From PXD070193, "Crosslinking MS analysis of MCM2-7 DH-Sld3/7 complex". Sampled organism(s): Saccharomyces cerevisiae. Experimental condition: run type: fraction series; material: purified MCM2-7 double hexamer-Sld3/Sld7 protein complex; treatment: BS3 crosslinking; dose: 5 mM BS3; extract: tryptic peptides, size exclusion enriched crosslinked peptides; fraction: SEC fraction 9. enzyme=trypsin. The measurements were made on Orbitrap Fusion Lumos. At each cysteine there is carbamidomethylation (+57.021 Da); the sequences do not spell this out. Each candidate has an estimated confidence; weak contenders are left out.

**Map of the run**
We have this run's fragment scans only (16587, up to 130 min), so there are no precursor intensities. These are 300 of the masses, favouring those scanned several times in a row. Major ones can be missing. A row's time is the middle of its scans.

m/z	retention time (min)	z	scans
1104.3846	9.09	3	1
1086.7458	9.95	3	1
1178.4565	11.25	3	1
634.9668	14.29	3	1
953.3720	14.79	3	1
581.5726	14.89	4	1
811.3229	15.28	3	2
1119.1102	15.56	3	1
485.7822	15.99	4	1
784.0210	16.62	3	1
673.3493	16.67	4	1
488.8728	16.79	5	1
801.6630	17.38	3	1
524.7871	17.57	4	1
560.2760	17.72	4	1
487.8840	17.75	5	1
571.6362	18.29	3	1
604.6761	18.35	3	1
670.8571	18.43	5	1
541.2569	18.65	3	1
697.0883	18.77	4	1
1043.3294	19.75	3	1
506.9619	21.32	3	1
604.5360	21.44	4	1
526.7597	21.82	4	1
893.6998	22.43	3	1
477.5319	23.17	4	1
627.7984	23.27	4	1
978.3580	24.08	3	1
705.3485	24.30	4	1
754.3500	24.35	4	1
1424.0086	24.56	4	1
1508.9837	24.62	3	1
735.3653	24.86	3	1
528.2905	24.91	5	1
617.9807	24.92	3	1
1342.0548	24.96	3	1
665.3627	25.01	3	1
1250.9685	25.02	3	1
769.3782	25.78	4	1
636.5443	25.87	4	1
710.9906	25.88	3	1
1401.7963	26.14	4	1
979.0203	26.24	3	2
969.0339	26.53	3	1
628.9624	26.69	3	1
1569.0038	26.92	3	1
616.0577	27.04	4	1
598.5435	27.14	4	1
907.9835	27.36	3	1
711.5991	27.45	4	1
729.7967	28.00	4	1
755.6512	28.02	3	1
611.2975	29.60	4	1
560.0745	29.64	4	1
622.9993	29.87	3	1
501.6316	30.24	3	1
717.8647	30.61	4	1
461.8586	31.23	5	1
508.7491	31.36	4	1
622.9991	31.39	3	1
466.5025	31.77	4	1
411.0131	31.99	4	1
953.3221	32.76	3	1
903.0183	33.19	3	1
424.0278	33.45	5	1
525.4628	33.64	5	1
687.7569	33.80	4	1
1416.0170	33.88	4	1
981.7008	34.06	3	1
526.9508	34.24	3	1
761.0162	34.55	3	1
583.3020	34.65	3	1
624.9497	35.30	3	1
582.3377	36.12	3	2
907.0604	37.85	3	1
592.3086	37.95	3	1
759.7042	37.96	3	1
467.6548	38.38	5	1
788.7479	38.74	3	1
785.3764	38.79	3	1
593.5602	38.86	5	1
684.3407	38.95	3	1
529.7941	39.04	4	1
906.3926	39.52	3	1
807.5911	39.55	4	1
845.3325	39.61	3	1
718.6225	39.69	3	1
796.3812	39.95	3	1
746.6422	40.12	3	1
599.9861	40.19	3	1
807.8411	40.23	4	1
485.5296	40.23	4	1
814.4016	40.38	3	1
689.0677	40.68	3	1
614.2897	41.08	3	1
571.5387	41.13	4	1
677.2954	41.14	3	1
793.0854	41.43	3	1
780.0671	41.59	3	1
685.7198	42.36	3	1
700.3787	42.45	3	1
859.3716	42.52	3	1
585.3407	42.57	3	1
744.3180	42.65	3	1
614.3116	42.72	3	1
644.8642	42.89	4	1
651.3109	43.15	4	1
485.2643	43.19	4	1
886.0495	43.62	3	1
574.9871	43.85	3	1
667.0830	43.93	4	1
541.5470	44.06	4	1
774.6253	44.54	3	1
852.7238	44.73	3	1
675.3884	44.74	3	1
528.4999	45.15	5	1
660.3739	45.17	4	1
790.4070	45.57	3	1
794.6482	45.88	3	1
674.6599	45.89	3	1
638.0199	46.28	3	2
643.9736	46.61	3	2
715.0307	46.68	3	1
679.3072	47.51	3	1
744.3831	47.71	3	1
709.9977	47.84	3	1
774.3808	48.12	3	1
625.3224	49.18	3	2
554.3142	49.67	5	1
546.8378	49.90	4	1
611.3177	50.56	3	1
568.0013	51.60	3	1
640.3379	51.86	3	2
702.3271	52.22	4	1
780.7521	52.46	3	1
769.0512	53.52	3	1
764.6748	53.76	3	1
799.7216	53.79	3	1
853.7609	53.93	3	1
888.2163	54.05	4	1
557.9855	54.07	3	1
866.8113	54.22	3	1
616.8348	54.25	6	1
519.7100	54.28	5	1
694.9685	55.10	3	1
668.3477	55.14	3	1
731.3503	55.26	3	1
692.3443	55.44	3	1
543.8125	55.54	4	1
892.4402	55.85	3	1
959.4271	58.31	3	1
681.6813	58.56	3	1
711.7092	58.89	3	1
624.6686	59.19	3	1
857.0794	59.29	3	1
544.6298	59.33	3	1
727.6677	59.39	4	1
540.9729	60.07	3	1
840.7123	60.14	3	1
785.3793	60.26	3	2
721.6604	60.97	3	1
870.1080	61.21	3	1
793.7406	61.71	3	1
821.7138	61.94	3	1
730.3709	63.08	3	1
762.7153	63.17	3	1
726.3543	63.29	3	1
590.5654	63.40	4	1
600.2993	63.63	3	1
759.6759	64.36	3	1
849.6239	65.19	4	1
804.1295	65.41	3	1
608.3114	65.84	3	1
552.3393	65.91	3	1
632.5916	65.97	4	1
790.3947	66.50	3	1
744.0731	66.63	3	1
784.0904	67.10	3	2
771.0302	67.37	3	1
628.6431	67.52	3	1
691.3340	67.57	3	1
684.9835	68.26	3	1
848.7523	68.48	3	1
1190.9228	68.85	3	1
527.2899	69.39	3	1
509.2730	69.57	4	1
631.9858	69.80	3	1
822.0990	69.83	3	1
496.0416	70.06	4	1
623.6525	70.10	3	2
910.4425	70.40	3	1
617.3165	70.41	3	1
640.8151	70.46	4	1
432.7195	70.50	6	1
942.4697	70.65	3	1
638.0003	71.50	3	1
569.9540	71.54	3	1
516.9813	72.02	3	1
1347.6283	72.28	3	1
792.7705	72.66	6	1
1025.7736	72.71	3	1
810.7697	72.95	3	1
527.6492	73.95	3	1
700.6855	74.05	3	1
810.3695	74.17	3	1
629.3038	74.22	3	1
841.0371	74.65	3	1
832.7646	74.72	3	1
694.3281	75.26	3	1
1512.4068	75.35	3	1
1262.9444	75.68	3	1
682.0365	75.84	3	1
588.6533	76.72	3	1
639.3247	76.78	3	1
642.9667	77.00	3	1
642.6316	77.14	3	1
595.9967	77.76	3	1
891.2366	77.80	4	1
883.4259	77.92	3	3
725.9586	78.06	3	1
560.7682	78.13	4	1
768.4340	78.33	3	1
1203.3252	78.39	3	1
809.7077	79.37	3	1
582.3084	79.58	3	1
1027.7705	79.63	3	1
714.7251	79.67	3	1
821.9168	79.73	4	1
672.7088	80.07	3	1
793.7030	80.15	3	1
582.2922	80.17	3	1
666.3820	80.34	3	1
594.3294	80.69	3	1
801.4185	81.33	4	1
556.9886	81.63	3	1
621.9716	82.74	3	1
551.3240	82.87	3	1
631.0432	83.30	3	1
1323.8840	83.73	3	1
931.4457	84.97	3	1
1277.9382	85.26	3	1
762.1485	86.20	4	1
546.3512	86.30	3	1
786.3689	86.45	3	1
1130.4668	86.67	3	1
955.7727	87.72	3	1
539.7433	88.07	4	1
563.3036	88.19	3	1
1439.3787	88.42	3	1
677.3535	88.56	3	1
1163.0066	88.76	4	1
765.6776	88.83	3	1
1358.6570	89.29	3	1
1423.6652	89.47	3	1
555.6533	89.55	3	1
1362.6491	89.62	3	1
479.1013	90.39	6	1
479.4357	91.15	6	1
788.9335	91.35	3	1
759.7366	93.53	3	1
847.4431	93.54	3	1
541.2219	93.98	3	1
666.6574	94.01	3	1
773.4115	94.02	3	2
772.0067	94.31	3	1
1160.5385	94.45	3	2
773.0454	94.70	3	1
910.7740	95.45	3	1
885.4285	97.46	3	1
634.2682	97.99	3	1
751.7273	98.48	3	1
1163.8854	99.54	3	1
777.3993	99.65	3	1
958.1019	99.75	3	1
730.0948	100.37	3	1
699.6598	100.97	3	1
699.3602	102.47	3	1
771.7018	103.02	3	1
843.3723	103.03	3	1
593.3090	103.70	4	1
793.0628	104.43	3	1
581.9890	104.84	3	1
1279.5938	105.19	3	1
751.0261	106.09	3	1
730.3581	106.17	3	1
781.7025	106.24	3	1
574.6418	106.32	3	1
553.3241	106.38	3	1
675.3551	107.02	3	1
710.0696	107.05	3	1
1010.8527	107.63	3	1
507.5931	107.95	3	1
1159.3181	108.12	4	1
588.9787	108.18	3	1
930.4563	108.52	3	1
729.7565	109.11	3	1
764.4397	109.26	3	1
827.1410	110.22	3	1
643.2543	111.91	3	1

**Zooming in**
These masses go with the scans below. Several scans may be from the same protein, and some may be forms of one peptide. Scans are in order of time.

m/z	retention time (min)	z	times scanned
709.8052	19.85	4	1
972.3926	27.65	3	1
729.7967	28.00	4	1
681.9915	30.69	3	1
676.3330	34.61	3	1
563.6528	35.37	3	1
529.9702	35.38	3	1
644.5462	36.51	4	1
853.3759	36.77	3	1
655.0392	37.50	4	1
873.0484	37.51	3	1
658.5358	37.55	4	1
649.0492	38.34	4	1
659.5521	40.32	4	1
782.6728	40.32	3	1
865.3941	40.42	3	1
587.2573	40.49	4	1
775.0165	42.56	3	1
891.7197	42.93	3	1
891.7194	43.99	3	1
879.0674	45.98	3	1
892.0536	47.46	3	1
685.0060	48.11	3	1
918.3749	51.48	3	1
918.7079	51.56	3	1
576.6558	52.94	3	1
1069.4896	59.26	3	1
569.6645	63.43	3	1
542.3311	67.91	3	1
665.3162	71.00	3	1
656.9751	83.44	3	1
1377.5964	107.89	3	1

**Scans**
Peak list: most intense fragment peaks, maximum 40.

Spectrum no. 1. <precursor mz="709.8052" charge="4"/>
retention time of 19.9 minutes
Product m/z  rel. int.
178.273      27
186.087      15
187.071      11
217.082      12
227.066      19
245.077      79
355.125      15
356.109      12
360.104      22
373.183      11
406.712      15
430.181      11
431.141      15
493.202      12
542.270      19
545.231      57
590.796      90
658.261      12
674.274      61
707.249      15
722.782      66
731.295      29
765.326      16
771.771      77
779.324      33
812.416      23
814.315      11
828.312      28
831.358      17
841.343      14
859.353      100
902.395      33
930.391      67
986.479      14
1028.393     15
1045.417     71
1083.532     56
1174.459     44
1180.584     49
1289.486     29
Fragment annotation: 812.416 y6, 406.712 y6²⁺, 986.479 y8, 1083.532 y9, 542.270 y9²⁺, 1180.584 y10, 590.796 y10²⁺, 707.249 b11²⁺, 771.771 b12²⁺, 828.312 b13²⁺, 493.202 b8-H3PO4²⁺, 658.261 b11-H3PO4²⁺, 722.782 b12-H3PO4²⁺, 779.324 b13-H3PO4²⁺, 360.104 EDD internal
Proposed sequence: RREEDDS[Phospho]DSENELPPSSPQQHFR at M+1
Probability: 85%
Other possibilities: RREEDDSDS[Phospho]ENELPPSSPQQHFR at M+1, probability 5%
The doubt is over which residue is modified.
Protein: DNA replication licensing factor MCM2 (MCM2, P29469)

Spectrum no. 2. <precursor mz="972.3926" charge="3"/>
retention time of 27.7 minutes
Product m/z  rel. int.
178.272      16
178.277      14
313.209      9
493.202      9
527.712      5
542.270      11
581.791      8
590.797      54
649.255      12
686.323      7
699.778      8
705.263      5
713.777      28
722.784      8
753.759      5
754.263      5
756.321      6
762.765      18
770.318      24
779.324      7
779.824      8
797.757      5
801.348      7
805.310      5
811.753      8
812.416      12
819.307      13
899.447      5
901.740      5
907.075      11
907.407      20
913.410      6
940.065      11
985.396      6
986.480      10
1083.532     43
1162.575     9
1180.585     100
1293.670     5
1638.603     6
Fragment annotation: 812.416 y6, 899.447 y7, 986.480 y8, 1083.532 y9, 542.270 y9²⁺, 1180.585 y10, 590.797 y10²⁺, 1293.670 y11, 313.209 b2, 686.323 b5, 801.348 b6, 811.753 b12²⁺, 1162.575 y10-H2O, 581.791 y10-H2O²⁺, 985.396 b8-H3PO4, 493.202 b8-H3PO4²⁺, 762.765 b12-H3PO4²⁺, 819.307 b13-H3PO4²⁺
Proposed sequence: RREEDDS[Phospho]DS[Phospho]ENELPPSSPQQHFR
Probability: 90%
Other possibilities: none
Protein: DNA replication licensing factor MCM2 (MCM2, P29469)

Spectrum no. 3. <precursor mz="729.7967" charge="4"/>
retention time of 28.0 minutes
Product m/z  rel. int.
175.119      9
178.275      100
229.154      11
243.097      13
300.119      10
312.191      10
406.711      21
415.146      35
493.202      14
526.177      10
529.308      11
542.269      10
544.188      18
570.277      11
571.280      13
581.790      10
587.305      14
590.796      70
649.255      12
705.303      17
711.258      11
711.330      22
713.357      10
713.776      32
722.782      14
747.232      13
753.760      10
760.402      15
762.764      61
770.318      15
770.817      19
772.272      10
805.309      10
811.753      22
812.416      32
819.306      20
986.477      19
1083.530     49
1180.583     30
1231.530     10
Fragment annotation: 175.119 y1, 587.305 y4, 812.416 y6, 406.711 y6²⁺, 986.477 y8, 1083.530 y9, 542.269 y9²⁺, 1180.583 y10, 590.796 y10²⁺, 747.232 b11²⁺, 811.753 b12²⁺, 570.277 y4-NH3, 581.790 y10-H2O²⁺, 493.202 b8-H3PO4²⁺, 762.764 b12-H3PO4²⁺, 819.306 b13-H3PO4²⁺, 571.280 y4-NH3 13C
Proposed sequence: RREEDDS[Phospho]DS[Phospho]ENELPPSSPQQHFR at M+1
Probability: 90%
Other possibilities: none
Protein: DNA replication licensing factor MCM2 (MCM2, P29469)

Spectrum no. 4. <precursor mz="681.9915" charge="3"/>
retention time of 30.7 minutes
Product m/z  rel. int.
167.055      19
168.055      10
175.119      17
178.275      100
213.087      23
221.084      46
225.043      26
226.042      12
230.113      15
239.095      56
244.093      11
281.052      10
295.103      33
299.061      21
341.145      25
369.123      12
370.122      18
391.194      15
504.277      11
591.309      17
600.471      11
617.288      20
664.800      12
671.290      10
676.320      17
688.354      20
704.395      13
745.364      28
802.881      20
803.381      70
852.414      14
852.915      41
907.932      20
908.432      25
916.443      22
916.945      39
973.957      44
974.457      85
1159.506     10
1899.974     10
Fragment annotation: 175.119 y1, 391.194 y3, 504.277 y4, 591.309 y5, 704.395 y6, 745.364 y12²⁺, 802.881 y13²⁺, 852.414 y14²⁺, 916.443 y15²⁺, 973.957 y16²⁺, 213.087 b2, 341.145 b3, 907.932 y15-NH3²⁺, 676.320 p-NH3³⁺, 908.432 y15-NH3²⁺ 13C, 916.945 y15²⁺ 13C, 974.457 y16²⁺ 13C
Proposed sequence: PDQVDDREQQELSLSER
Probability: 99%
Other possibilities: none
Protein: DNA replication licensing factor MCM2 (MCM2, P29469)

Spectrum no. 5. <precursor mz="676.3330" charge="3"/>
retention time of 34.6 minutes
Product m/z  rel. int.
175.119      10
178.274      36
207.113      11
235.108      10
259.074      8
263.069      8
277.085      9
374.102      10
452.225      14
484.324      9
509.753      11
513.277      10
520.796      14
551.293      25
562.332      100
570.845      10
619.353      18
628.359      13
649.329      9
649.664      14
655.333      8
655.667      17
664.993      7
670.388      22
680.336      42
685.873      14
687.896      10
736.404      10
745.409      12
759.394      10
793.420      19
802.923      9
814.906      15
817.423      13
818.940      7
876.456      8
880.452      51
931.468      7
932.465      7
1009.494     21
Fragment annotation: 175.119 y1, 452.225 y3, 551.293 y4, 680.336 y5, 793.420 y6, 880.452 y7, 1009.494 y8, 484.324 b4, 670.388 b6, 817.423 b7, 931.468 b8, 509.753 b9²⁺, 932.465 b8 13C
Proposed sequence: IRTLGEM[Oxidation]NSESLEVNYR
Probability: 99%
Other possibilities: none
Protein: DNA replication licensing factor MCM2 (MCM2, P29469)

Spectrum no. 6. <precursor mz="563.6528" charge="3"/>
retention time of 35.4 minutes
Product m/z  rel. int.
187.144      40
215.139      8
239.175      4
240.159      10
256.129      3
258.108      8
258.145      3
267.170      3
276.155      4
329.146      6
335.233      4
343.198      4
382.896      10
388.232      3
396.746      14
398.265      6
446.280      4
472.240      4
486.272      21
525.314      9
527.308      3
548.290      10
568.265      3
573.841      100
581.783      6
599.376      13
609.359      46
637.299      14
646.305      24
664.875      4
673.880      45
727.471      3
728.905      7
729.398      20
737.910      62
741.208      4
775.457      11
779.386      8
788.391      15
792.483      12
Fragment annotation: 792.483 y7, 396.746 y7²⁺, 446.280 y8²⁺, 525.314 y10²⁺, 573.841 y11²⁺, 609.359 y12²⁺, 673.880 y13²⁺, 737.910 y14²⁺, 215.139 b2, 343.198 b3, 472.240 b4, 775.457 y7-NH3, 388.232 y7-NH3²⁺, 664.875 y13-H2O²⁺, 728.905 y14-H2O²⁺, 729.398 y14-NH3²⁺, 187.144 a2, 256.129 PGT internal, 258.108 QE internal, 258.145 GTV internal, 329.146 QEA internal
Proposed sequence: TLQEAPGTVPPGRLPR
Probability: 90%
Other possibilities: none
Protein: DNA replication licensing factor MCM2 (MCM2, P29469)

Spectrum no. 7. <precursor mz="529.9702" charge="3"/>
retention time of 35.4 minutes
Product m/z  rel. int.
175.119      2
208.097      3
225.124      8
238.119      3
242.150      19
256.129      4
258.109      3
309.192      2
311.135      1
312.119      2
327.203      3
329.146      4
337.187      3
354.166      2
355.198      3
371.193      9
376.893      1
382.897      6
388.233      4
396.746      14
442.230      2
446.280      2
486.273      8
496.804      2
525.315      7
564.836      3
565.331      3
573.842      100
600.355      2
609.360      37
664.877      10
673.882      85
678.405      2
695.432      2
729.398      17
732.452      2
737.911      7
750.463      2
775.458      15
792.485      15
Against scan 6, this peptide measures about 101.05 Da lighter. Shared peaks include that scan's y7, y7²⁺, y8²⁺, y10²⁺, y11²⁺, y12²⁺, y13²⁺ and y14²⁺. Moved by the same mass: that scan's b3 to 242.150 (b2 here), b4 to 371.193 (b3 here).
Fragment annotation: 175.119 y1, 695.432 y6, 792.485 y7, 396.746 y7²⁺, 446.280 y8²⁺, 496.804 y9²⁺, 525.315 y10²⁺, 573.842 y11²⁺, 609.360 y12²⁺, 673.882 y13²⁺, 737.911 y14²⁺, 242.150 b2, 371.193 b3, 442.230 b4, 678.405 y6-NH3, 775.458 y7-NH3, 388.233 y7-NH3²⁺, 564.836 y11-H2O²⁺, 565.331 y11-NH3²⁺, 600.355 y12-H2O²⁺, 664.877 y13-H2O²⁺, 729.398 y14-NH3²⁺, 225.124 b2-NH3, 354.166 b3-NH3, 238.119 PGT-H2O internal, 256.129 PGT internal, 258.109 QE internal, 311.135 QEA-H2O internal, 329.146 QEA internal, 355.198 PGTV internal
Proposed sequence: LQEAPGTVPPGRLPR
Probability: 99%
Other possibilities: none
Protein: DNA replication licensing factor MCM2 (MCM2, P29469)

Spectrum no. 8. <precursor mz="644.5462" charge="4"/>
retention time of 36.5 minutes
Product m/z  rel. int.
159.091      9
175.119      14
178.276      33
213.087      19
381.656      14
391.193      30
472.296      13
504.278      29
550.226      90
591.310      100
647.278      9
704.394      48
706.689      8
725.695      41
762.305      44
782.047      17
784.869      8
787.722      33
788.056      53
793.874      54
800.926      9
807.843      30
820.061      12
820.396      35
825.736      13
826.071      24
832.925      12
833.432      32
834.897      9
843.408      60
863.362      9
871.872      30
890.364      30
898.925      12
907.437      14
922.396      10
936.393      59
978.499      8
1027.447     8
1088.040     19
Fragment annotation: 175.119 y1, 391.193 y3, 504.278 y4, 591.310 y5, 704.394 y6, 833.432 y7, 793.874 y13²⁺, 843.408 y14²⁺, 907.437 y15²⁺, 550.226 b4, 647.278 b5, 762.305 b6, 381.656 b6²⁺, 890.364 b7, 807.843 b13²⁺, 871.872 b14²⁺, 936.393 b15²⁺, 784.869 y13-H2O²⁺, 834.897 y14-NH3²⁺, 898.925 y15-NH3²⁺, 863.362 b14-NH3²⁺, 1027.447 b17-H2O²⁺, 213.087 DP internal
Proposed sequence: DRYDPDQVD[Dehydrated]DREQQELSLSER
Probability: 35%
Other possibilities: DRYDPDQVDD[Dehydrated]REQQELSLSER, probability 35%; DRYDPDQVDDRE[Dehydrated]QQELSLSER, probability 20%
The doubt is over which residue is modified.
Protein: DNA replication licensing factor MCM2 (MCM2, P29469)

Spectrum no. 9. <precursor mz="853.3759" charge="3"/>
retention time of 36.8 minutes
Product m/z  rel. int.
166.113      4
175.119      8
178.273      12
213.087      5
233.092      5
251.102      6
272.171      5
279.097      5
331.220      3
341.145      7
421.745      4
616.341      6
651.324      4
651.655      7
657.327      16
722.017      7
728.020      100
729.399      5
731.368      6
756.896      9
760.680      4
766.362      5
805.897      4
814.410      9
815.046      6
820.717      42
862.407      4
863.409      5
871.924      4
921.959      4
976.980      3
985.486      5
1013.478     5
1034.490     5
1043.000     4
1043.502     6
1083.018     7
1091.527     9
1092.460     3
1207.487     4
Fragment annotation: 175.119 y1, 331.220 y2, 166.113 y2²⁺, 760.680 y18³⁺, 279.097 b2, 729.399 y6-H3PO4, 421.745 y7-H3PO4²⁺, 756.896 y12-H3PO4²⁺, 814.410 y13-H3PO4²⁺, 871.924 y14-H3PO4²⁺, 985.486 y16-H3PO4²⁺, 1043.000 y17-H3PO4²⁺, 1091.527 y18-H3PO4²⁺, 251.102 a2, 820.717 p-H3PO4³⁺, 341.145 PDQ internal, 1043.502 y17-H3PO4²⁺ 13C
Proposed sequence: YDPDQVDDREQQELS[Phospho]LSERR
Probability: 60%
Other possibilities: YDPDQVDDREQQELSLS[Phospho]ERR, probability 40%
The doubt is over which residue is modified.
Protein: DNA replication licensing factor MCM2 (MCM2, P29469)

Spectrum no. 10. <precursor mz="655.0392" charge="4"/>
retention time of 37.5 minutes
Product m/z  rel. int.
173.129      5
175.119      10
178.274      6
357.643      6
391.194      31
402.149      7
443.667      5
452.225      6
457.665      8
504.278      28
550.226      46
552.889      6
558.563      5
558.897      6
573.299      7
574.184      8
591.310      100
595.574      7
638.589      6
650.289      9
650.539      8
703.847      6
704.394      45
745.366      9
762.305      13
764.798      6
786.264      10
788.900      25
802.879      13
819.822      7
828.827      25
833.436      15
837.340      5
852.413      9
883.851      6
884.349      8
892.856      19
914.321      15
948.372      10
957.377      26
Against scan 4, the neutral mass is about 573.18 Da heavier. Recurring here: that scan's y1, y3, y4, y5, y6, y12²⁺, y13²⁺ and y14²⁺. Shifted by that mass: that scan's b2 to 786.264 (b6 here), b3 to 914.321 (b7 here).
Fragment annotation: 175.119 y1, 391.194 y3, 504.278 y4, 591.310 y5, 704.394 y6, 833.436 y7, 745.366 y12²⁺, 802.879 y13²⁺, 852.413 y14²⁺, 550.226 b4, 786.264 b6, 914.321 b7, 457.665 b7²⁺, 764.798 b12²⁺, 828.827 b13²⁺, 552.889 b13³⁺, 892.856 b14²⁺, 595.574 b14³⁺, 957.377 b15²⁺, 638.589 b15³⁺, 573.299 y5-H2O, 819.822 b13-H2O²⁺, 883.851 b14-H2O²⁺, 884.349 b14-NH3²⁺, 948.372 b15-H2O²⁺, 650.539 p-H2O⁴⁺
Proposed sequence: DRYDPDQVDDREQQELSLSER plus an aluminium ion in place of three protons (+23.958 Da), site not determined
Probability: 90%
Other possibilities: none
Protein: DNA replication licensing factor MCM2 (MCM2, P29469)

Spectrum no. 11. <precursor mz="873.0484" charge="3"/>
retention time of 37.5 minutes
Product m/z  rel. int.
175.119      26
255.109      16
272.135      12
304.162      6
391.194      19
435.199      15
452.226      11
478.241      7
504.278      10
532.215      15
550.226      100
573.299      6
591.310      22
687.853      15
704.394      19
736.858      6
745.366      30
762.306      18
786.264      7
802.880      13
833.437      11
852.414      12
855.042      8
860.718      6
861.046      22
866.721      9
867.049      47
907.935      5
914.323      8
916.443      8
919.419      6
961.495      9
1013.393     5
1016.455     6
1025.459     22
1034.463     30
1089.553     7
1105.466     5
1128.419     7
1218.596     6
The same neutral mass as scan 10, in a different charge state and at about the same time. The peaks in common include that scan's y3, y4, y5, y6, y7, y12²⁺, y13²⁺ and y14²⁺.
Fragment annotation: 175.119 y1, 304.162 y2, 391.194 y3, 504.278 y4, 591.310 y5, 704.394 y6, 833.437 y7, 961.495 y8, 1089.553 y9, 1218.596 y10, 687.853 y11²⁺, 745.366 y12²⁺, 802.880 y13²⁺, 852.414 y14²⁺, 916.443 y15²⁺, 1034.463 y17²⁺, 272.135 b2, 435.199 b3, 550.226 b4, 786.264 b6, 914.323 b7, 1013.393 b8, 1128.419 b9, 573.299 y5-H2O, 736.858 y12-NH3²⁺, 907.935 y15-NH3²⁺, 1025.459 y17-H2O²⁺, 255.109 b2-NH3, 532.215 b4-H2O, 1105.466 b18-NH3²⁺, 867.049 p-H2O³⁺
Proposed sequence: DRYDPDQVDDREQQELSLSER with an aluminium ion in place of three protons (+23.958 Da) (unlocalised)
Probability: 90%
Other possibilities: none
Protein: DNA replication licensing factor MCM2 (MCM2, P29469)

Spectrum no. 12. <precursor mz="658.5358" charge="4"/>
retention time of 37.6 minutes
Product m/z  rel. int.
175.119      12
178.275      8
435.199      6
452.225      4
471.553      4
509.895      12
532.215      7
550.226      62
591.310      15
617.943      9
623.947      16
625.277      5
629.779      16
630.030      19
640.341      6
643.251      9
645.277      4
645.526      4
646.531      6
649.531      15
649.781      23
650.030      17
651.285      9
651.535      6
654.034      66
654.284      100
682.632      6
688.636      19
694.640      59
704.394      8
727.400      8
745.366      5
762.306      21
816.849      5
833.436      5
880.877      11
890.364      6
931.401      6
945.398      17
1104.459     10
Compared with scan 10, the neutral mass is about 13.99 Da heavier. Shared peaks include that scan's b4, y1, y5 and y6. Moved by the same mass, divided by the ion's charge: scan 10's b15³⁺ to 643.251.
Fragment annotation: 175.119 y1, 591.310 y5, 704.394 y6, 471.553 y11³⁺, 509.895 y12³⁺, 623.947 y15³⁺, 694.640 y17³⁺, 629.779 y20⁴⁺, 435.199 b3, 550.226 b4, 762.306 b6, 890.364 b7, 1104.459 b9, 816.849 b13²⁺, 880.877 b14²⁺, 643.251 b15³⁺, 532.215 b4-H2O, 654.034 p-H2O⁴⁺, 654.284 p-NH3⁴⁺, 630.030 y20⁴⁺ 13C
Proposed sequence: DRYDPDQVDDREQQELSLSER plus a calcium ion in place of two protons (+37.947 Da), site not determined
Probability: 90%
Other possibilities: none
Protein: DNA replication licensing factor MCM2 (MCM2, P29469)

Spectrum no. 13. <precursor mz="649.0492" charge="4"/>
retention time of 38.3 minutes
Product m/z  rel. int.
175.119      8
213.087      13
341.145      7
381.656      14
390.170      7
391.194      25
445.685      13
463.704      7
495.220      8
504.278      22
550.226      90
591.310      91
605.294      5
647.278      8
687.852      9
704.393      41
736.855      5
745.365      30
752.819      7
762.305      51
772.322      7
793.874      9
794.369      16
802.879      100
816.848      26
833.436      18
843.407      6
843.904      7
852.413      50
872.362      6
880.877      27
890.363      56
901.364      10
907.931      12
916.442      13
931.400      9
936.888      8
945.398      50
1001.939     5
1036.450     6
Relative to scan 11, the neutral mass is about 23.96 Da lighter. The peaks in common include that scan's y5, y6, y7, y11²⁺, y12²⁺, y13²⁺, y14²⁺ and y15²⁺. Moved by the same mass: scan 11's b6 to 762.305, b7 to 890.363.
Fragment annotation: 175.119 y1, 391.194 y3, 504.278 y4, 591.310 y5, 704.393 y6, 833.436 y7, 687.852 y11²⁺, 745.365 y12²⁺, 802.879 y13²⁺, 852.413 y14²⁺, 916.442 y15²⁺, 550.226 b4, 647.278 b5, 762.305 b6, 381.656 b6²⁺, 890.363 b7, 445.685 b7²⁺, 495.220 b8²⁺, 752.819 b12²⁺, 816.848 b13²⁺, 880.877 b14²⁺, 945.398 b15²⁺, 1001.939 b16²⁺, 736.855 y12-NH3²⁺, 793.874 y13-H2O²⁺, 794.369 y13-NH3²⁺, 843.407 y14-H2O²⁺, 843.904 y14-NH3²⁺, 907.931 y15-NH3²⁺, 936.888 b15-NH3²⁺, 1036.450 b17-H2O²⁺, 213.087 DP internal, 341.145 PDQ internal
Proposed sequence: DRYDPDQVDDREQQELSLSER
Probability: 99%
Other possibilities: none
Protein: DNA replication licensing factor MCM2 (MCM2, P29469)

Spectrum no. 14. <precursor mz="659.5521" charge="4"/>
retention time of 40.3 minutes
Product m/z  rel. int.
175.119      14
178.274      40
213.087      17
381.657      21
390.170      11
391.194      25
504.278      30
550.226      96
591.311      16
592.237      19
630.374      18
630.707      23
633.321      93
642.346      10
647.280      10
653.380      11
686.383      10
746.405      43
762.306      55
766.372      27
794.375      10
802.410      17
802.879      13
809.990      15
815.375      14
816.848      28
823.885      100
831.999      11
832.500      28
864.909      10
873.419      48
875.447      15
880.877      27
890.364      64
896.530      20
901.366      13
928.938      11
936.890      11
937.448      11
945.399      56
Fragment annotation: no assignments
Proposed sequence: no confident match

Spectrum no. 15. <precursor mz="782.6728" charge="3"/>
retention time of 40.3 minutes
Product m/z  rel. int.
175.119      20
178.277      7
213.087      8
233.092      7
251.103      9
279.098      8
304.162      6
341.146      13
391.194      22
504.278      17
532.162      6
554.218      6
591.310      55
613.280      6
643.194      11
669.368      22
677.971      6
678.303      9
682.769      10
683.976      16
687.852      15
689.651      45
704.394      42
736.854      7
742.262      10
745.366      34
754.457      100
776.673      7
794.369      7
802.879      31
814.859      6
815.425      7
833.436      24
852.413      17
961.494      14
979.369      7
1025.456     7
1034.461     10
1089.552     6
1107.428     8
Fragment annotation: no assignments
Proposed sequence: unknown

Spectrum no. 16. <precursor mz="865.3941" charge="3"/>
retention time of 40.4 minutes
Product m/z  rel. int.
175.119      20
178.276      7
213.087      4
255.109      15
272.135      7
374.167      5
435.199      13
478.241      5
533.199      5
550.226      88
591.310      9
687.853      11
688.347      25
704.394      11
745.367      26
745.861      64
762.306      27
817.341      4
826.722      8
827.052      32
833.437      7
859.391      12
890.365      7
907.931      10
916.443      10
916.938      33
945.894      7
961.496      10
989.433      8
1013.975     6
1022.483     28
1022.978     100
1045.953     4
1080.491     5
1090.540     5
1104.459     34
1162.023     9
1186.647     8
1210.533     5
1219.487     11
Against scan 13, the neutral mass is about 0.99 Da heavier. Recurring here: that scan's b4, b6, b7, y1, y5, y6 and y7. Moved by the same mass, divided by the ion's charge: that scan's b13²⁺ to 817.341, b15²⁺ to 945.894, y11²⁺ to 688.347, y12²⁺ to 745.861, y15²⁺ to 916.938.
Fragment annotation: 175.119 y1, 591.310 y5, 704.394 y6, 833.437 y7, 961.496 y8, 1090.540 y9, 688.347 y11²⁺, 745.861 y12²⁺, 916.938 y15²⁺, 1022.978 y17²⁺, 1080.491 y18²⁺, 1162.023 y19²⁺, 827.052 y20³⁺, 272.135 b2, 435.199 b3, 550.226 b4, 762.306 b6, 890.365 b7, 989.433 b8, 1104.459 b9, 1219.487 b10, 817.341 b13²⁺, 945.894 b15²⁺, 1045.953 b17²⁺, 1210.533 b20²⁺, 374.167 y3-NH3, 907.931 y15-H2O²⁺, 1013.975 y17-H2O²⁺, 255.109 b2-NH3, 533.199 b4-NH3, 859.391 p-H2O³⁺, 213.087 DP internal
Proposed sequence: DRYDPDQVDDREQ[Deamidated]QELSLSER
Probability: 98%
Other possibilities: none
Protein: DNA replication licensing factor MCM2 (MCM2, P29469)

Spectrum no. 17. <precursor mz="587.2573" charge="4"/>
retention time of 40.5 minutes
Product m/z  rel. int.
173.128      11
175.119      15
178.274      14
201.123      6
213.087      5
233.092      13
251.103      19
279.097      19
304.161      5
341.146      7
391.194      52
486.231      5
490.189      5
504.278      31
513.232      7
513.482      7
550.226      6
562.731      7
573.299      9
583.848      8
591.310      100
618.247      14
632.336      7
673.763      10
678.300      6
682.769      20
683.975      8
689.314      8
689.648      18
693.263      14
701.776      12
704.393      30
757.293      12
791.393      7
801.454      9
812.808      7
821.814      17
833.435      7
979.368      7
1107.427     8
Against scan 11, this peptide measures about 271.12 Da lighter. Recurring here: scan 11's y1, y2, y3, y4, y5, y6 and y7. Shifted by that mass: that scan's b4 to 279.097 (b2 here).
Fragment annotation: 175.119 y1, 304.161 y2, 391.194 y3, 504.278 y4, 591.310 y5, 704.393 y6, 833.435 y7, 279.097 b2, 693.263 b11²⁺, 757.293 b12²⁺, 821.814 b13²⁺, 573.299 y5-H2O, 812.808 b13-H2O²⁺, 251.103 a2, 173.128 LS-CO internal, 201.123 LS internal, 213.087 DP internal, 486.231 VDDR internal
Proposed sequence: YDPDQVDDREQQELSLSER and an aluminium ion in place of three protons (+23.958 Da), position not fixed by the fragments
Probability: 90%
Other possibilities: none
Protein: DNA replication licensing factor MCM2 (MCM2, P29469)

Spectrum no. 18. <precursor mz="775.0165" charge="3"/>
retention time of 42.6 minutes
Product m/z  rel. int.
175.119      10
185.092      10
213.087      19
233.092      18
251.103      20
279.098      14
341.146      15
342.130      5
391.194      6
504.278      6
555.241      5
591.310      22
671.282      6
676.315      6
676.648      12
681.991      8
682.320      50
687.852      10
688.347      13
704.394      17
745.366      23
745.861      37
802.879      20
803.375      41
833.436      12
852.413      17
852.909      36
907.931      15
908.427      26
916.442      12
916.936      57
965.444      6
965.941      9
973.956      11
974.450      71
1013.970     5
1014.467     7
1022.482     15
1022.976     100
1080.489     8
Fragment annotation: 175.119 y1, 391.194 y3, 504.278 y4, 591.310 y5, 704.394 y6, 833.436 y7, 688.347 y11²⁺, 745.861 y12²⁺, 803.375 y13²⁺, 852.909 y14²⁺, 916.936 y15²⁺, 974.450 y16²⁺, 1022.976 y17²⁺, 682.320 y17³⁺, 1080.489 y18²⁺, 279.098 b2, 907.931 y15-H2O²⁺, 908.427 y15-NH3²⁺, 965.444 y16-H2O²⁺, 965.941 y16-NH3²⁺, 1013.970 y17-H2O²⁺, 1014.467 y17-NH3²⁺, 251.103 a2, 185.092 DP-CO internal, 213.087 DP internal, 341.146 PDQ internal, 555.241 PDQVD internal
Proposed sequence: YDPDQVDDREQ[Deamidated]QELSLSER
Probability: 35%
Other possibilities: YDPDQ[Deamidated]VDDREQQELSLSER, probability 30%; YDPDQVDDREQQ[Deamidated]ELSLSER, probability 30%
The doubt is over which residue is modified.
Protein: DNA replication licensing factor MCM2 (MCM2, P29469)

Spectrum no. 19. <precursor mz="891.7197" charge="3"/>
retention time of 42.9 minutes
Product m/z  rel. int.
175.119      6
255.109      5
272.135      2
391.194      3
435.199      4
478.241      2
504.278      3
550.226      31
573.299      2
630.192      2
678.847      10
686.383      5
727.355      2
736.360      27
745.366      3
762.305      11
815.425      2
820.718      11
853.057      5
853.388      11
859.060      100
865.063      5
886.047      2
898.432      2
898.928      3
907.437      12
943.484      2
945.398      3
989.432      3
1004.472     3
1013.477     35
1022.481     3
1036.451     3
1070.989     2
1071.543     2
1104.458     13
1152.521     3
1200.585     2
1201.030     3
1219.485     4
Relative to scan 13, this peptide measures about 79.97 Da heavier. The peaks in common include that scan's b4, b6, b15²⁺, y1, y3 and y4.
Fragment annotation: 175.119 y1, 391.194 y3, 504.278 y4, 272.135 b2, 435.199 b3, 550.226 b4, 762.305 b6, 989.432 b8, 1104.458 b9, 1219.485 b10, 945.398 b15²⁺, 573.299 y5-H3PO4, 686.383 y6-H3PO4, 815.425 y7-H3PO4, 943.484 y8-H3PO4, 1071.543 y9-H3PO4, 1200.585 y10-H3PO4, 678.847 y11-H3PO4²⁺, 736.360 y12-H3PO4²⁺, 907.437 y15-H3PO4²⁺, 1013.477 y17-H3PO4²⁺, 1070.989 y18-H3PO4²⁺, 1152.521 y19-H3PO4²⁺, 255.109 b2-NH3, 1036.451 b17-H3PO4²⁺, 1201.030 b20-H3PO4²⁺, 859.060 p-H3PO4³⁺, 886.047 p-NH3³⁺
Proposed sequence: DRYDPDQVDDREQQELS[Phospho]LSER
Probability: 99%
Other possibilities: none
Protein: DNA replication licensing factor MCM2 (MCM2, P29469)

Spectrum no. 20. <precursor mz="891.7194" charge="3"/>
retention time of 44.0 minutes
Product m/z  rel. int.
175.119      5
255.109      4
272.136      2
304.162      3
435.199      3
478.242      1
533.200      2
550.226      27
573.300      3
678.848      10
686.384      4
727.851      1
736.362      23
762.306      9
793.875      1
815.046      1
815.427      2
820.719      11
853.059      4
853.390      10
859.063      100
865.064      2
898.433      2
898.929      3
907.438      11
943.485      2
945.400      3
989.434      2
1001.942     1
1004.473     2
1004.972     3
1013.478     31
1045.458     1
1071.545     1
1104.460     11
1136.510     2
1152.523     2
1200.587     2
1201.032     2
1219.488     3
The same precursor as scan 19. A modification may sit on another residue here, which would move the fragments between the two sites. Shared peaks include scan 19's b3, b4, b6, b8, b9, b10, b15²⁺ and y1.
Fragment annotation: 175.119 y1, 304.162 y2, 272.136 b2, 435.199 b3, 550.226 b4, 762.306 b6, 989.434 b8, 1104.460 b9, 1219.488 b10, 945.400 b15²⁺, 1001.942 b16²⁺, 1045.458 b17²⁺, 573.300 y5-H3PO4, 686.384 y6-H3PO4, 815.427 y7-H3PO4, 943.485 y8-H3PO4, 1071.545 y9-H3PO4, 1200.587 y10-H3PO4, 678.848 y11-H3PO4²⁺, 736.362 y12-H3PO4²⁺, 793.875 y13-H3PO4²⁺, 907.438 y15-H3PO4²⁺, 1013.478 y17-H3PO4²⁺, 1152.523 y19-H3PO4²⁺, 255.109 b2-NH3, 533.200 b4-NH3, 1136.510 b19-H3PO4²⁺, 1201.032 b20-H3PO4²⁺, 859.063 p-H3PO4³⁺
Proposed sequence: DRYDPDQVDDREQQELSLS[Phospho]ER
Probability: 85%
Other possibilities: DRYDPDQVDDREQQELS[Phospho]LSER, probability 10%
The doubt is over which residue is modified.
Protein: DNA replication licensing factor MCM2 (MCM2, P29469)

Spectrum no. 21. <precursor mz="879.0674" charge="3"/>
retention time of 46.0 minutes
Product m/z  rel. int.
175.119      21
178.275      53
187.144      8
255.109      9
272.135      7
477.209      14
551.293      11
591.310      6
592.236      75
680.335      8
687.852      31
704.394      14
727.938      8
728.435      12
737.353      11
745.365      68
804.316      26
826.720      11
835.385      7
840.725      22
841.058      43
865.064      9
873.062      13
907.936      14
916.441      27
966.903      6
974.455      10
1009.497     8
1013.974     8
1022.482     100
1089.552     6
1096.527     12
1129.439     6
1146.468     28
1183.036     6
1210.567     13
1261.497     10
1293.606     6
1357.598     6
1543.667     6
Fragment annotation: no assignments
Proposed sequence: unassigned

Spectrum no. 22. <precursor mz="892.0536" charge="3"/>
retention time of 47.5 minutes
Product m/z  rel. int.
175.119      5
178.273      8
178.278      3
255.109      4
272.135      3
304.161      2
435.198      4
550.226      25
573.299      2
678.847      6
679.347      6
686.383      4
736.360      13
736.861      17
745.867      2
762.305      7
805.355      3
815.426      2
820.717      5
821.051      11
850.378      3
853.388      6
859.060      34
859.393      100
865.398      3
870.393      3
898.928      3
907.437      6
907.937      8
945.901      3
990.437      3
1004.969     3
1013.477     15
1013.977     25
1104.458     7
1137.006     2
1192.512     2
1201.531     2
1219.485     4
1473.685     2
Fragment annotation: 175.119 y1, 304.161 y2, 272.135 b2, 435.198 b3, 550.226 b4, 762.305 b6, 1104.458 b9, 1219.485 b10, 573.299 y5-H3PO4, 686.383 y6-H3PO4, 815.426 y7-H3PO4, 678.847 y11-H3PO4²⁺, 736.360 y12-H3PO4²⁺, 907.437 y15-H3PO4²⁺, 1013.477 y17-H3PO4²⁺, 1192.512 y19-H2O²⁺, 255.109 b2-NH3, 859.060 p-H3PO4³⁺, 679.347 y11-H3PO4²⁺ 13C, 736.861 y12-H3PO4²⁺ 13C, 859.393 p-H3PO4³⁺ 13C, 907.937 y15-H3PO4²⁺ 13C, 1013.977 y17-H3PO4²⁺ 13C
Proposed sequence: DRYDPDQVDDREQQELSLS[Phospho]ER at M+1
Probability: 55%
Other possibilities: DRYDPDQVDDREQQELS[Phospho]LSER at M+1, probability 45%
The doubt is over which residue is modified.
Protein: DNA replication licensing factor MCM2 (MCM2, P29469)

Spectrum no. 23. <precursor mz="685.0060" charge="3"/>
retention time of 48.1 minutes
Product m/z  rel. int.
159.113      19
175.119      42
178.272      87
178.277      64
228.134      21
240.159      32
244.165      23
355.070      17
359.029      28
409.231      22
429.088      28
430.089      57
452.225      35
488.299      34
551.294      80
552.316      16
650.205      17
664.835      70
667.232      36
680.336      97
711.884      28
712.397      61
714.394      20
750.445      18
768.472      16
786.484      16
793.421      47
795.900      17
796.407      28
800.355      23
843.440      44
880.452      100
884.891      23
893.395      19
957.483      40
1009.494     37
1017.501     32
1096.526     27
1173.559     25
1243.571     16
Compared with scan 5, the neutral mass is about 26.02 Da heavier. The peaks in common include that scan's y1, y3, y4, y5, y6, y7 and y8. Shifted by that mass: that scan's b7 to 843.440, b8 to 957.483.
Fragment annotation: 175.119 y1, 452.225 y3, 551.294 y4, 680.336 y5, 793.421 y6, 880.452 y7, 1009.494 y8, 1096.526 y9, 712.397 b6, 843.440 b7, 957.483 b8, 1173.559 b10, 1243.571 b11-NH3
Proposed sequence: [Acetyl]-IRTLGEMNSESLEVNYR
Probability: 70%
Other possibilities: none
Protein: DNA replication licensing factor MCM2 (MCM2, P29469), if the peptide is right

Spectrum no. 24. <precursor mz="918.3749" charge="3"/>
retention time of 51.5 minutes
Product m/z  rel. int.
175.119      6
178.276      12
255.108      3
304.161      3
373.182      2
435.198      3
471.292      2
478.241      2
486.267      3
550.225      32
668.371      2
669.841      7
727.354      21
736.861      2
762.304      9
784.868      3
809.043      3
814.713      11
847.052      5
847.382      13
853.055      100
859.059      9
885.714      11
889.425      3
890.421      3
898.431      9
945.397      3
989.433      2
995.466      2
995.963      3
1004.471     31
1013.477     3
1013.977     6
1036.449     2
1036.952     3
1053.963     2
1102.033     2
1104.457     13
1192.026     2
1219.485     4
Against scan 19, the neutral mass is about 79.97 Da heavier. Shared peaks include scan 19's b3, b4, b6, b8, b9, b10, b15²⁺ and y1.
Fragment annotation: 175.119 y1, 304.161 y2, 435.198 b3, 550.225 b4, 762.304 b6, 989.433 b8, 1104.457 b9, 1219.485 b10, 945.397 b15²⁺, 373.182 y3-H3PO4, 486.267 y4-H3PO4, 255.108 b2-NH3, 1036.449 b17-H3PO4²⁺, 885.714 p-H3PO4³⁺, 1036.952 b17-H3PO4²⁺ 13C
Proposed sequence: DRYDPDQVDDREQQELS[Phospho]LS[Phospho]ER
Probability: 99%
Other possibilities: none
Protein: DNA replication licensing factor MCM2 (MCM2, P29469)

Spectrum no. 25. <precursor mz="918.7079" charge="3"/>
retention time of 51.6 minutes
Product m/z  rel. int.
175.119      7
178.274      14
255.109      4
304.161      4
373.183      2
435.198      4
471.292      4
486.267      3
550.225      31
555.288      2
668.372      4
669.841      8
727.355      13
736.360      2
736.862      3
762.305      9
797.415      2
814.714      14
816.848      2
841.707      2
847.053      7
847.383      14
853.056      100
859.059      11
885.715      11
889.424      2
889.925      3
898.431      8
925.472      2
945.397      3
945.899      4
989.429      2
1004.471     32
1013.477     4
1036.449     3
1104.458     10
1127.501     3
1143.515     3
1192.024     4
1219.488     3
Fragment annotation: 175.119 y1, 304.161 y2, 435.198 b3, 550.225 b4, 762.305 b6, 989.429 b8, 1104.458 b9, 1219.488 b10, 816.848 b13²⁺, 945.397 b15²⁺, 373.183 y3-H3PO4, 486.267 y4-H3PO4, 255.109 b2-NH3, 1036.449 b17-H3PO4²⁺, 885.715 p-H3PO4³⁺, 945.899 b15²⁺ 13C
Proposed sequence: DRYDPDQVDDREQQELS[Phospho]LS[Phospho]ER at M+1
Probability: 99%
Other possibilities: none
Protein: DNA replication licensing factor MCM2 (MCM2, P29469)

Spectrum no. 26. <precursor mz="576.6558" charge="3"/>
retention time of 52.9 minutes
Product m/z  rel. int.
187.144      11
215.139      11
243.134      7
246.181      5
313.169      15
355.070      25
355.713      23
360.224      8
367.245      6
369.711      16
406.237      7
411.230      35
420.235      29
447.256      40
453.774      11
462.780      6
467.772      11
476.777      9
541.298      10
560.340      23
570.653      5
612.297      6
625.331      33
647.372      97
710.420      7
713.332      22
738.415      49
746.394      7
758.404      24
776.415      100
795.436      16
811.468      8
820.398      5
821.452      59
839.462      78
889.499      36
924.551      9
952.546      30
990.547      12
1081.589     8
Fragment annotation: 246.181 y2, 360.224 y3, 447.256 y4, 560.340 y5, 647.372 y6, 776.415 y7, 889.499 y8, 990.547 y9, 367.245 b3, 625.331 b5, 313.169 b5²⁺, 738.415 b6, 369.711 b6²⁺, 839.462 b7, 420.235 b7²⁺, 952.546 b8, 476.777 b8²⁺, 1081.589 b9, 541.298 b9²⁺, 758.404 y7-H2O, 821.452 b7-H2O, 411.230 b7-H2O²⁺, 467.772 b8-H2O²⁺, 710.420 a6, 811.468 a7, 924.551 a8, 570.653 p-H2O³⁺, 187.144 LT-CO internal, 215.139 LT internal, 243.134 EL internal
Proposed sequence: PLREELTLESLSNVK
Probability: 99%
Other possibilities: none
Protein: DNA replication licensing factor MCM2 (MCM2, P29469)

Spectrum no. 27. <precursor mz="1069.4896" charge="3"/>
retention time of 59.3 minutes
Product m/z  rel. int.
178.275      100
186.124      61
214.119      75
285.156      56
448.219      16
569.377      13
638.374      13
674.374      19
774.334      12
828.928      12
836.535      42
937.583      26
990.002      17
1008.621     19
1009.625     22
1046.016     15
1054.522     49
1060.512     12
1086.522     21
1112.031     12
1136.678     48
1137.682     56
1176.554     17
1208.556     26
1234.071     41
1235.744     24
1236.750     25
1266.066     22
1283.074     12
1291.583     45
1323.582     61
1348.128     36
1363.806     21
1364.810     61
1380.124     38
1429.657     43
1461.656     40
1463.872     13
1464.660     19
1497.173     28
Fragment annotation: 828.928 y15²⁺, 1086.522 y19²⁺, 1208.556 y21²⁺, 1266.066 y22²⁺, 1323.582 y23²⁺, 1380.124 y24²⁺, 1461.656 y25²⁺, 1497.173 y26²⁺, 214.119 b2, 285.156 b3, 448.219 b4, 638.374 y5-NH3, 1054.522 y19-CH4SO²⁺, 1176.554 y21-CH4SO²⁺, 1234.071 y22-CH4SO²⁺, 1291.583 y23-CH4SO²⁺, 1348.128 y24-CH4SO²⁺, 1429.657 y25-CH4SO²⁺, 774.334 b7-NH3, 186.124 a2
Proposed sequence: NVAYIDDEDEEQEGAAQLDEM[Oxidation]GLPVQRR
Probability: 90%
Other possibilities: none
Protein: DNA replication licensing factor MCM2 (MCM2, P29469)

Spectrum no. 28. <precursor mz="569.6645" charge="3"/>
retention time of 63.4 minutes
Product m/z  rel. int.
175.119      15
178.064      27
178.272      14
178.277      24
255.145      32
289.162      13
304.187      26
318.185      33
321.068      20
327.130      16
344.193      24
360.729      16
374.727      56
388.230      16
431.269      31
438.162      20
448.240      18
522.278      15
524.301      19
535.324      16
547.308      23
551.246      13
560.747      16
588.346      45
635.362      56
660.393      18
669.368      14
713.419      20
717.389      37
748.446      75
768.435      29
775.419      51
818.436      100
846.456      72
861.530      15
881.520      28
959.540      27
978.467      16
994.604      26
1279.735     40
Fragment annotation: 448.240 y4, 547.308 y5, 660.393 y6, 775.419 y7, 846.456 y8, 959.540 y9, 522.278 b4, 635.362 b5, 318.185 b5²⁺, 748.446 b6, 374.727 b6²⁺, 861.530 b7, 431.269 b7²⁺, 524.301 b9²⁺
Proposed sequence: HREVILLADLVDVSK
Probability: 99%
Other possibilities: none
Protein: DNA replication licensing factor MCM2 (MCM2, P29469)

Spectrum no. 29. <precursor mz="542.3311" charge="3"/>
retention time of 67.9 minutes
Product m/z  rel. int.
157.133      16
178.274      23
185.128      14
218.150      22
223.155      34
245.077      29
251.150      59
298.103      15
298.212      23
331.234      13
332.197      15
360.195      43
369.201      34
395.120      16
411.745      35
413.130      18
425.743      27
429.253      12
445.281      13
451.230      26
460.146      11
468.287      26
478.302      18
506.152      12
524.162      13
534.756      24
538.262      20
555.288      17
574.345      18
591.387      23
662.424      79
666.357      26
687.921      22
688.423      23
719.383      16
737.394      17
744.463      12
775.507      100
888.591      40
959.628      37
Fragment annotation: 218.150 y2, 331.234 y3, 478.302 y4, 591.387 y5, 662.424 y6, 775.507 y7, 888.591 y8, 959.628 y9, 687.921 y13²⁺, 744.463 y14²⁺, 251.150 b2, 451.230 b4, 538.262 b5, 666.357 b6, 737.394 b7, 369.201 b7²⁺, 425.743 b8²⁺, 574.345 b11²⁺, 719.383 b7-H2O, 360.195 b7-H2O²⁺, 223.155 a2, 157.133 LA-CO internal, 185.128 LA internal, 298.212 AIL internal, 332.197 ALF internal, 445.281 LALF internal, 688.423 y13²⁺ 13C
Proposed sequence: HLAESKAILALFLAK
Probability: 99%
Other possibilities: none
Protein: DNA replication licensing factor MCM2 (MCM2, P29469)

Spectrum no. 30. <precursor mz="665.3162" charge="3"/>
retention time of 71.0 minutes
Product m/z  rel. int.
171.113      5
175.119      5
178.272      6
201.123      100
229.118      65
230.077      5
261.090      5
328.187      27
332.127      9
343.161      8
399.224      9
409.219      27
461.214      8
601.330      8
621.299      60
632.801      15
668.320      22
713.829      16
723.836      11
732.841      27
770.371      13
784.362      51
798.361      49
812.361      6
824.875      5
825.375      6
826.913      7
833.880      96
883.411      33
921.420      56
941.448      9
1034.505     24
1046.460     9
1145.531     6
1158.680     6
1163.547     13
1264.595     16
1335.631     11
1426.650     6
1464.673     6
Fragment annotation: 175.119 y1, 409.219 y3, 621.299 y5, 784.362 y6, 921.420 y7, 461.214 y7²⁺, 1034.505 y8, 1163.547 y9, 1264.595 y10, 632.801 y10²⁺, 1335.631 y11, 668.320 y11²⁺, 1464.673 y12, 732.841 y12²⁺, 798.361 y13²⁺, 833.880 y14²⁺, 883.411 y15²⁺, 229.118 b2, 328.187 b3, 399.224 b4, 1145.531 y9-H2O, 723.836 y12-H2O²⁺, 824.875 y14-H2O²⁺, 201.123 a2, 171.113 VA internal, 261.090 ME internal, 332.127 AME internal, 825.375 y14-H2O²⁺ 13C
Proposed sequence: DLVAMEATELHYPDYAR
Probability: 99%
Other possibilities: none
Protein: DNA replication licensing factor MCM2 (MCM2, P29469)

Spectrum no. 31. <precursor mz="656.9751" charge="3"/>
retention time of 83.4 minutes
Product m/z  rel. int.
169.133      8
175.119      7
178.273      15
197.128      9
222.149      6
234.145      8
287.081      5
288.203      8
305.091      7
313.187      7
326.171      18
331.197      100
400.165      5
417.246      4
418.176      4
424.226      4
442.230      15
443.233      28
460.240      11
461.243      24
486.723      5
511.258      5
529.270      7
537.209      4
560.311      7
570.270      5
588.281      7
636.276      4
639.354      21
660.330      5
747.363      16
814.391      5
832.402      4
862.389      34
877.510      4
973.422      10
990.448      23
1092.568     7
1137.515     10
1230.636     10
Fragment annotation: 175.119 y1, 288.203 y2, 417.246 y3, 660.330 y5, 747.363 y6, 862.389 y7, 990.448 y8, 1137.515 y9, 305.091 b3, 418.176 b4, 588.281 b6, 832.402 b8, 973.422 y8-NH3, 486.723 y8-H2O²⁺, 287.081 b3-H2O, 400.165 b4-H2O, 570.270 b6-H2O, 814.391 b8-H2O
Proposed sequence: CGSILGPFFQDSNEEIR
Probability: 99%
Other possibilities: none
Protein: DNA replication licensing factor MCM2 (MCM2, P29469)

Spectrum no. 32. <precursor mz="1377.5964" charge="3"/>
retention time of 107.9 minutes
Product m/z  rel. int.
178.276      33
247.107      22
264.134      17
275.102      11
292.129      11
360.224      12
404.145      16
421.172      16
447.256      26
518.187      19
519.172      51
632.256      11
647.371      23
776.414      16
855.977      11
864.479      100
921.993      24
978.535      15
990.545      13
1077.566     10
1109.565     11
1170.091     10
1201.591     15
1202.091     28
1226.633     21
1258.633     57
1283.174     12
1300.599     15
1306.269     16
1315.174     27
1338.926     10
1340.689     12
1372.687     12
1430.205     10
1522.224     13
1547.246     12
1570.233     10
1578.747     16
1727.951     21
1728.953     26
Fragment annotation: 360.224 y3, 447.256 y4, 647.371 y6, 776.414 y7, 990.545 y9, 1727.951 y15, 864.479 y15²⁺, 921.993 y16²⁺, 978.535 y17²⁺, 1109.565 y19²⁺, 292.129 b2, 421.172 b3, 1077.566 y19-CH4SO²⁺, 1201.591 y21-H3PO4²⁺, 275.102 b2-NH3, 404.145 b3-NH3, 518.187 b4-H2O, 519.172 b4-NH3, 632.256 b5-NH3, 264.134 a2, 1202.091 y21-H3PO4²⁺ 13C, 1728.953 y15 13C
Proposed sequence: QYEDLENS[Phospho]DDDLLS[Phospho]DM[Oxidation]DIDPLREELTLESLSNVK at M+1
Probability: 90%
Other possibilities: none
Protein: DNA replication licensing factor MCM2 (MCM2, P29469)

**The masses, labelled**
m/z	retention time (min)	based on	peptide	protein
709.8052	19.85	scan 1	RREEDDS[Phospho]DSENELPPSSPQQHFR at M+1 (site uncertain)	MCM2
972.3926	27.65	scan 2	RREEDDS[Phospho]DS[Phospho]ENELPPSSPQQHFR	MCM2
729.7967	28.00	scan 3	RREEDDS[Phospho]DS[Phospho]ENELPPSSPQQHFR at M+1	MCM2
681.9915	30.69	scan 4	PDQVDDREQQELSLSER	MCM2
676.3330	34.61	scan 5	IRTLGEM[Oxidation]NSESLEVNYR	MCM2
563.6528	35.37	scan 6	TLQEAPGTVPPGRLPR	MCM2
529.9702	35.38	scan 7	LQEAPGTVPPGRLPR	MCM2
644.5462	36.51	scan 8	DRYDPDQVD[Dehydrated]DREQQELSLSER (site uncertain)	MCM2
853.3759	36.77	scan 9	YDPDQVDDREQQELS[Phospho]LSERR (site uncertain)	MCM2
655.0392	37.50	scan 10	DRYDPDQVDDREQQELSLSER with an aluminium ion in place of three protons (+23.958 Da) (unlocalised)	MCM2
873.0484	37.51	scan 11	DRYDPDQVDDREQQELSLSER plus an aluminium ion in place of three protons (+23.958 Da), site not determined	MCM2
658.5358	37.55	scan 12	DRYDPDQVDDREQQELSLSER with a calcium ion in place of two protons (+37.947 Da); the site is not settled	MCM2
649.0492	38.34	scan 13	DRYDPDQVDDREQQELSLSER	MCM2
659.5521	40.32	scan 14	no label	-
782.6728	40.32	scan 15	no label	-
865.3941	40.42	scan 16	DRYDPDQVDDREQ[Deamidated]QELSLSER	MCM2
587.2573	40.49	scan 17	YDPDQVDDREQQELSLSER + an aluminium ion in place of three protons (+23.958 Da) (site open)	MCM2
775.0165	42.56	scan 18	YDPDQVDDREQ[Deamidated]QELSLSER (site uncertain)	MCM2
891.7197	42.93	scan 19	DRYDPDQVDDREQQELS[Phospho]LSER	MCM2
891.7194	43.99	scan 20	DRYDPDQVDDREQQELSLS[Phospho]ER (site uncertain)	MCM2
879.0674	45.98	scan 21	no label	-
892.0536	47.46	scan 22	DRYDPDQVDDREQQELSLS[Phospho]ER at M+1 (site uncertain)	MCM2
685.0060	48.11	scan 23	[Acetyl]-IRTLGEMNSESLEVNYR (uncertain)	MCM2, if the peptide is right
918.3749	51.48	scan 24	DRYDPDQVDDREQQELS[Phospho]LS[Phospho]ER	MCM2
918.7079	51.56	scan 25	DRYDPDQVDDREQQELS[Phospho]LS[Phospho]ER at M+1	MCM2
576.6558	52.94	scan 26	PLREELTLESLSNVK	MCM2
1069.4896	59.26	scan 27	NVAYIDDEDEEQEGAAQLDEM[Oxidation]GLPVQRR	MCM2
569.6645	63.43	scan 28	HREVILLADLVDVSK	MCM2
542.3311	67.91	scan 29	HLAESKAILALFLAK	MCM2
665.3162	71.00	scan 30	DLVAMEATELHYPDYAR	MCM2
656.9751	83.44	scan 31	CGSILGPFFQDSNEEIR	MCM2
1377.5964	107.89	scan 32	QYEDLENS[Phospho]DDDLLS[Phospho]DM[Oxidation]DIDPLREELTLESLSNVK at M+1	MCM2

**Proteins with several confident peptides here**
- Scans 1, 2, 3, 4, 5, 6, 7, 8, 9, 10, 11, 12, 13, 16, 17, 18, 19, 20, 22, 24, 25, 26, 27, 28, 29, 30, 31 and 32: 15 peptides of DNA replication licensing factor MCM2 (MCM2, P29469). These scans cover residues 8-30, 89-110, 125-152, 157-190, 231-262, 272-288, 344-360 and 389-419 of its 868 residues. Scan 23 may belong here too.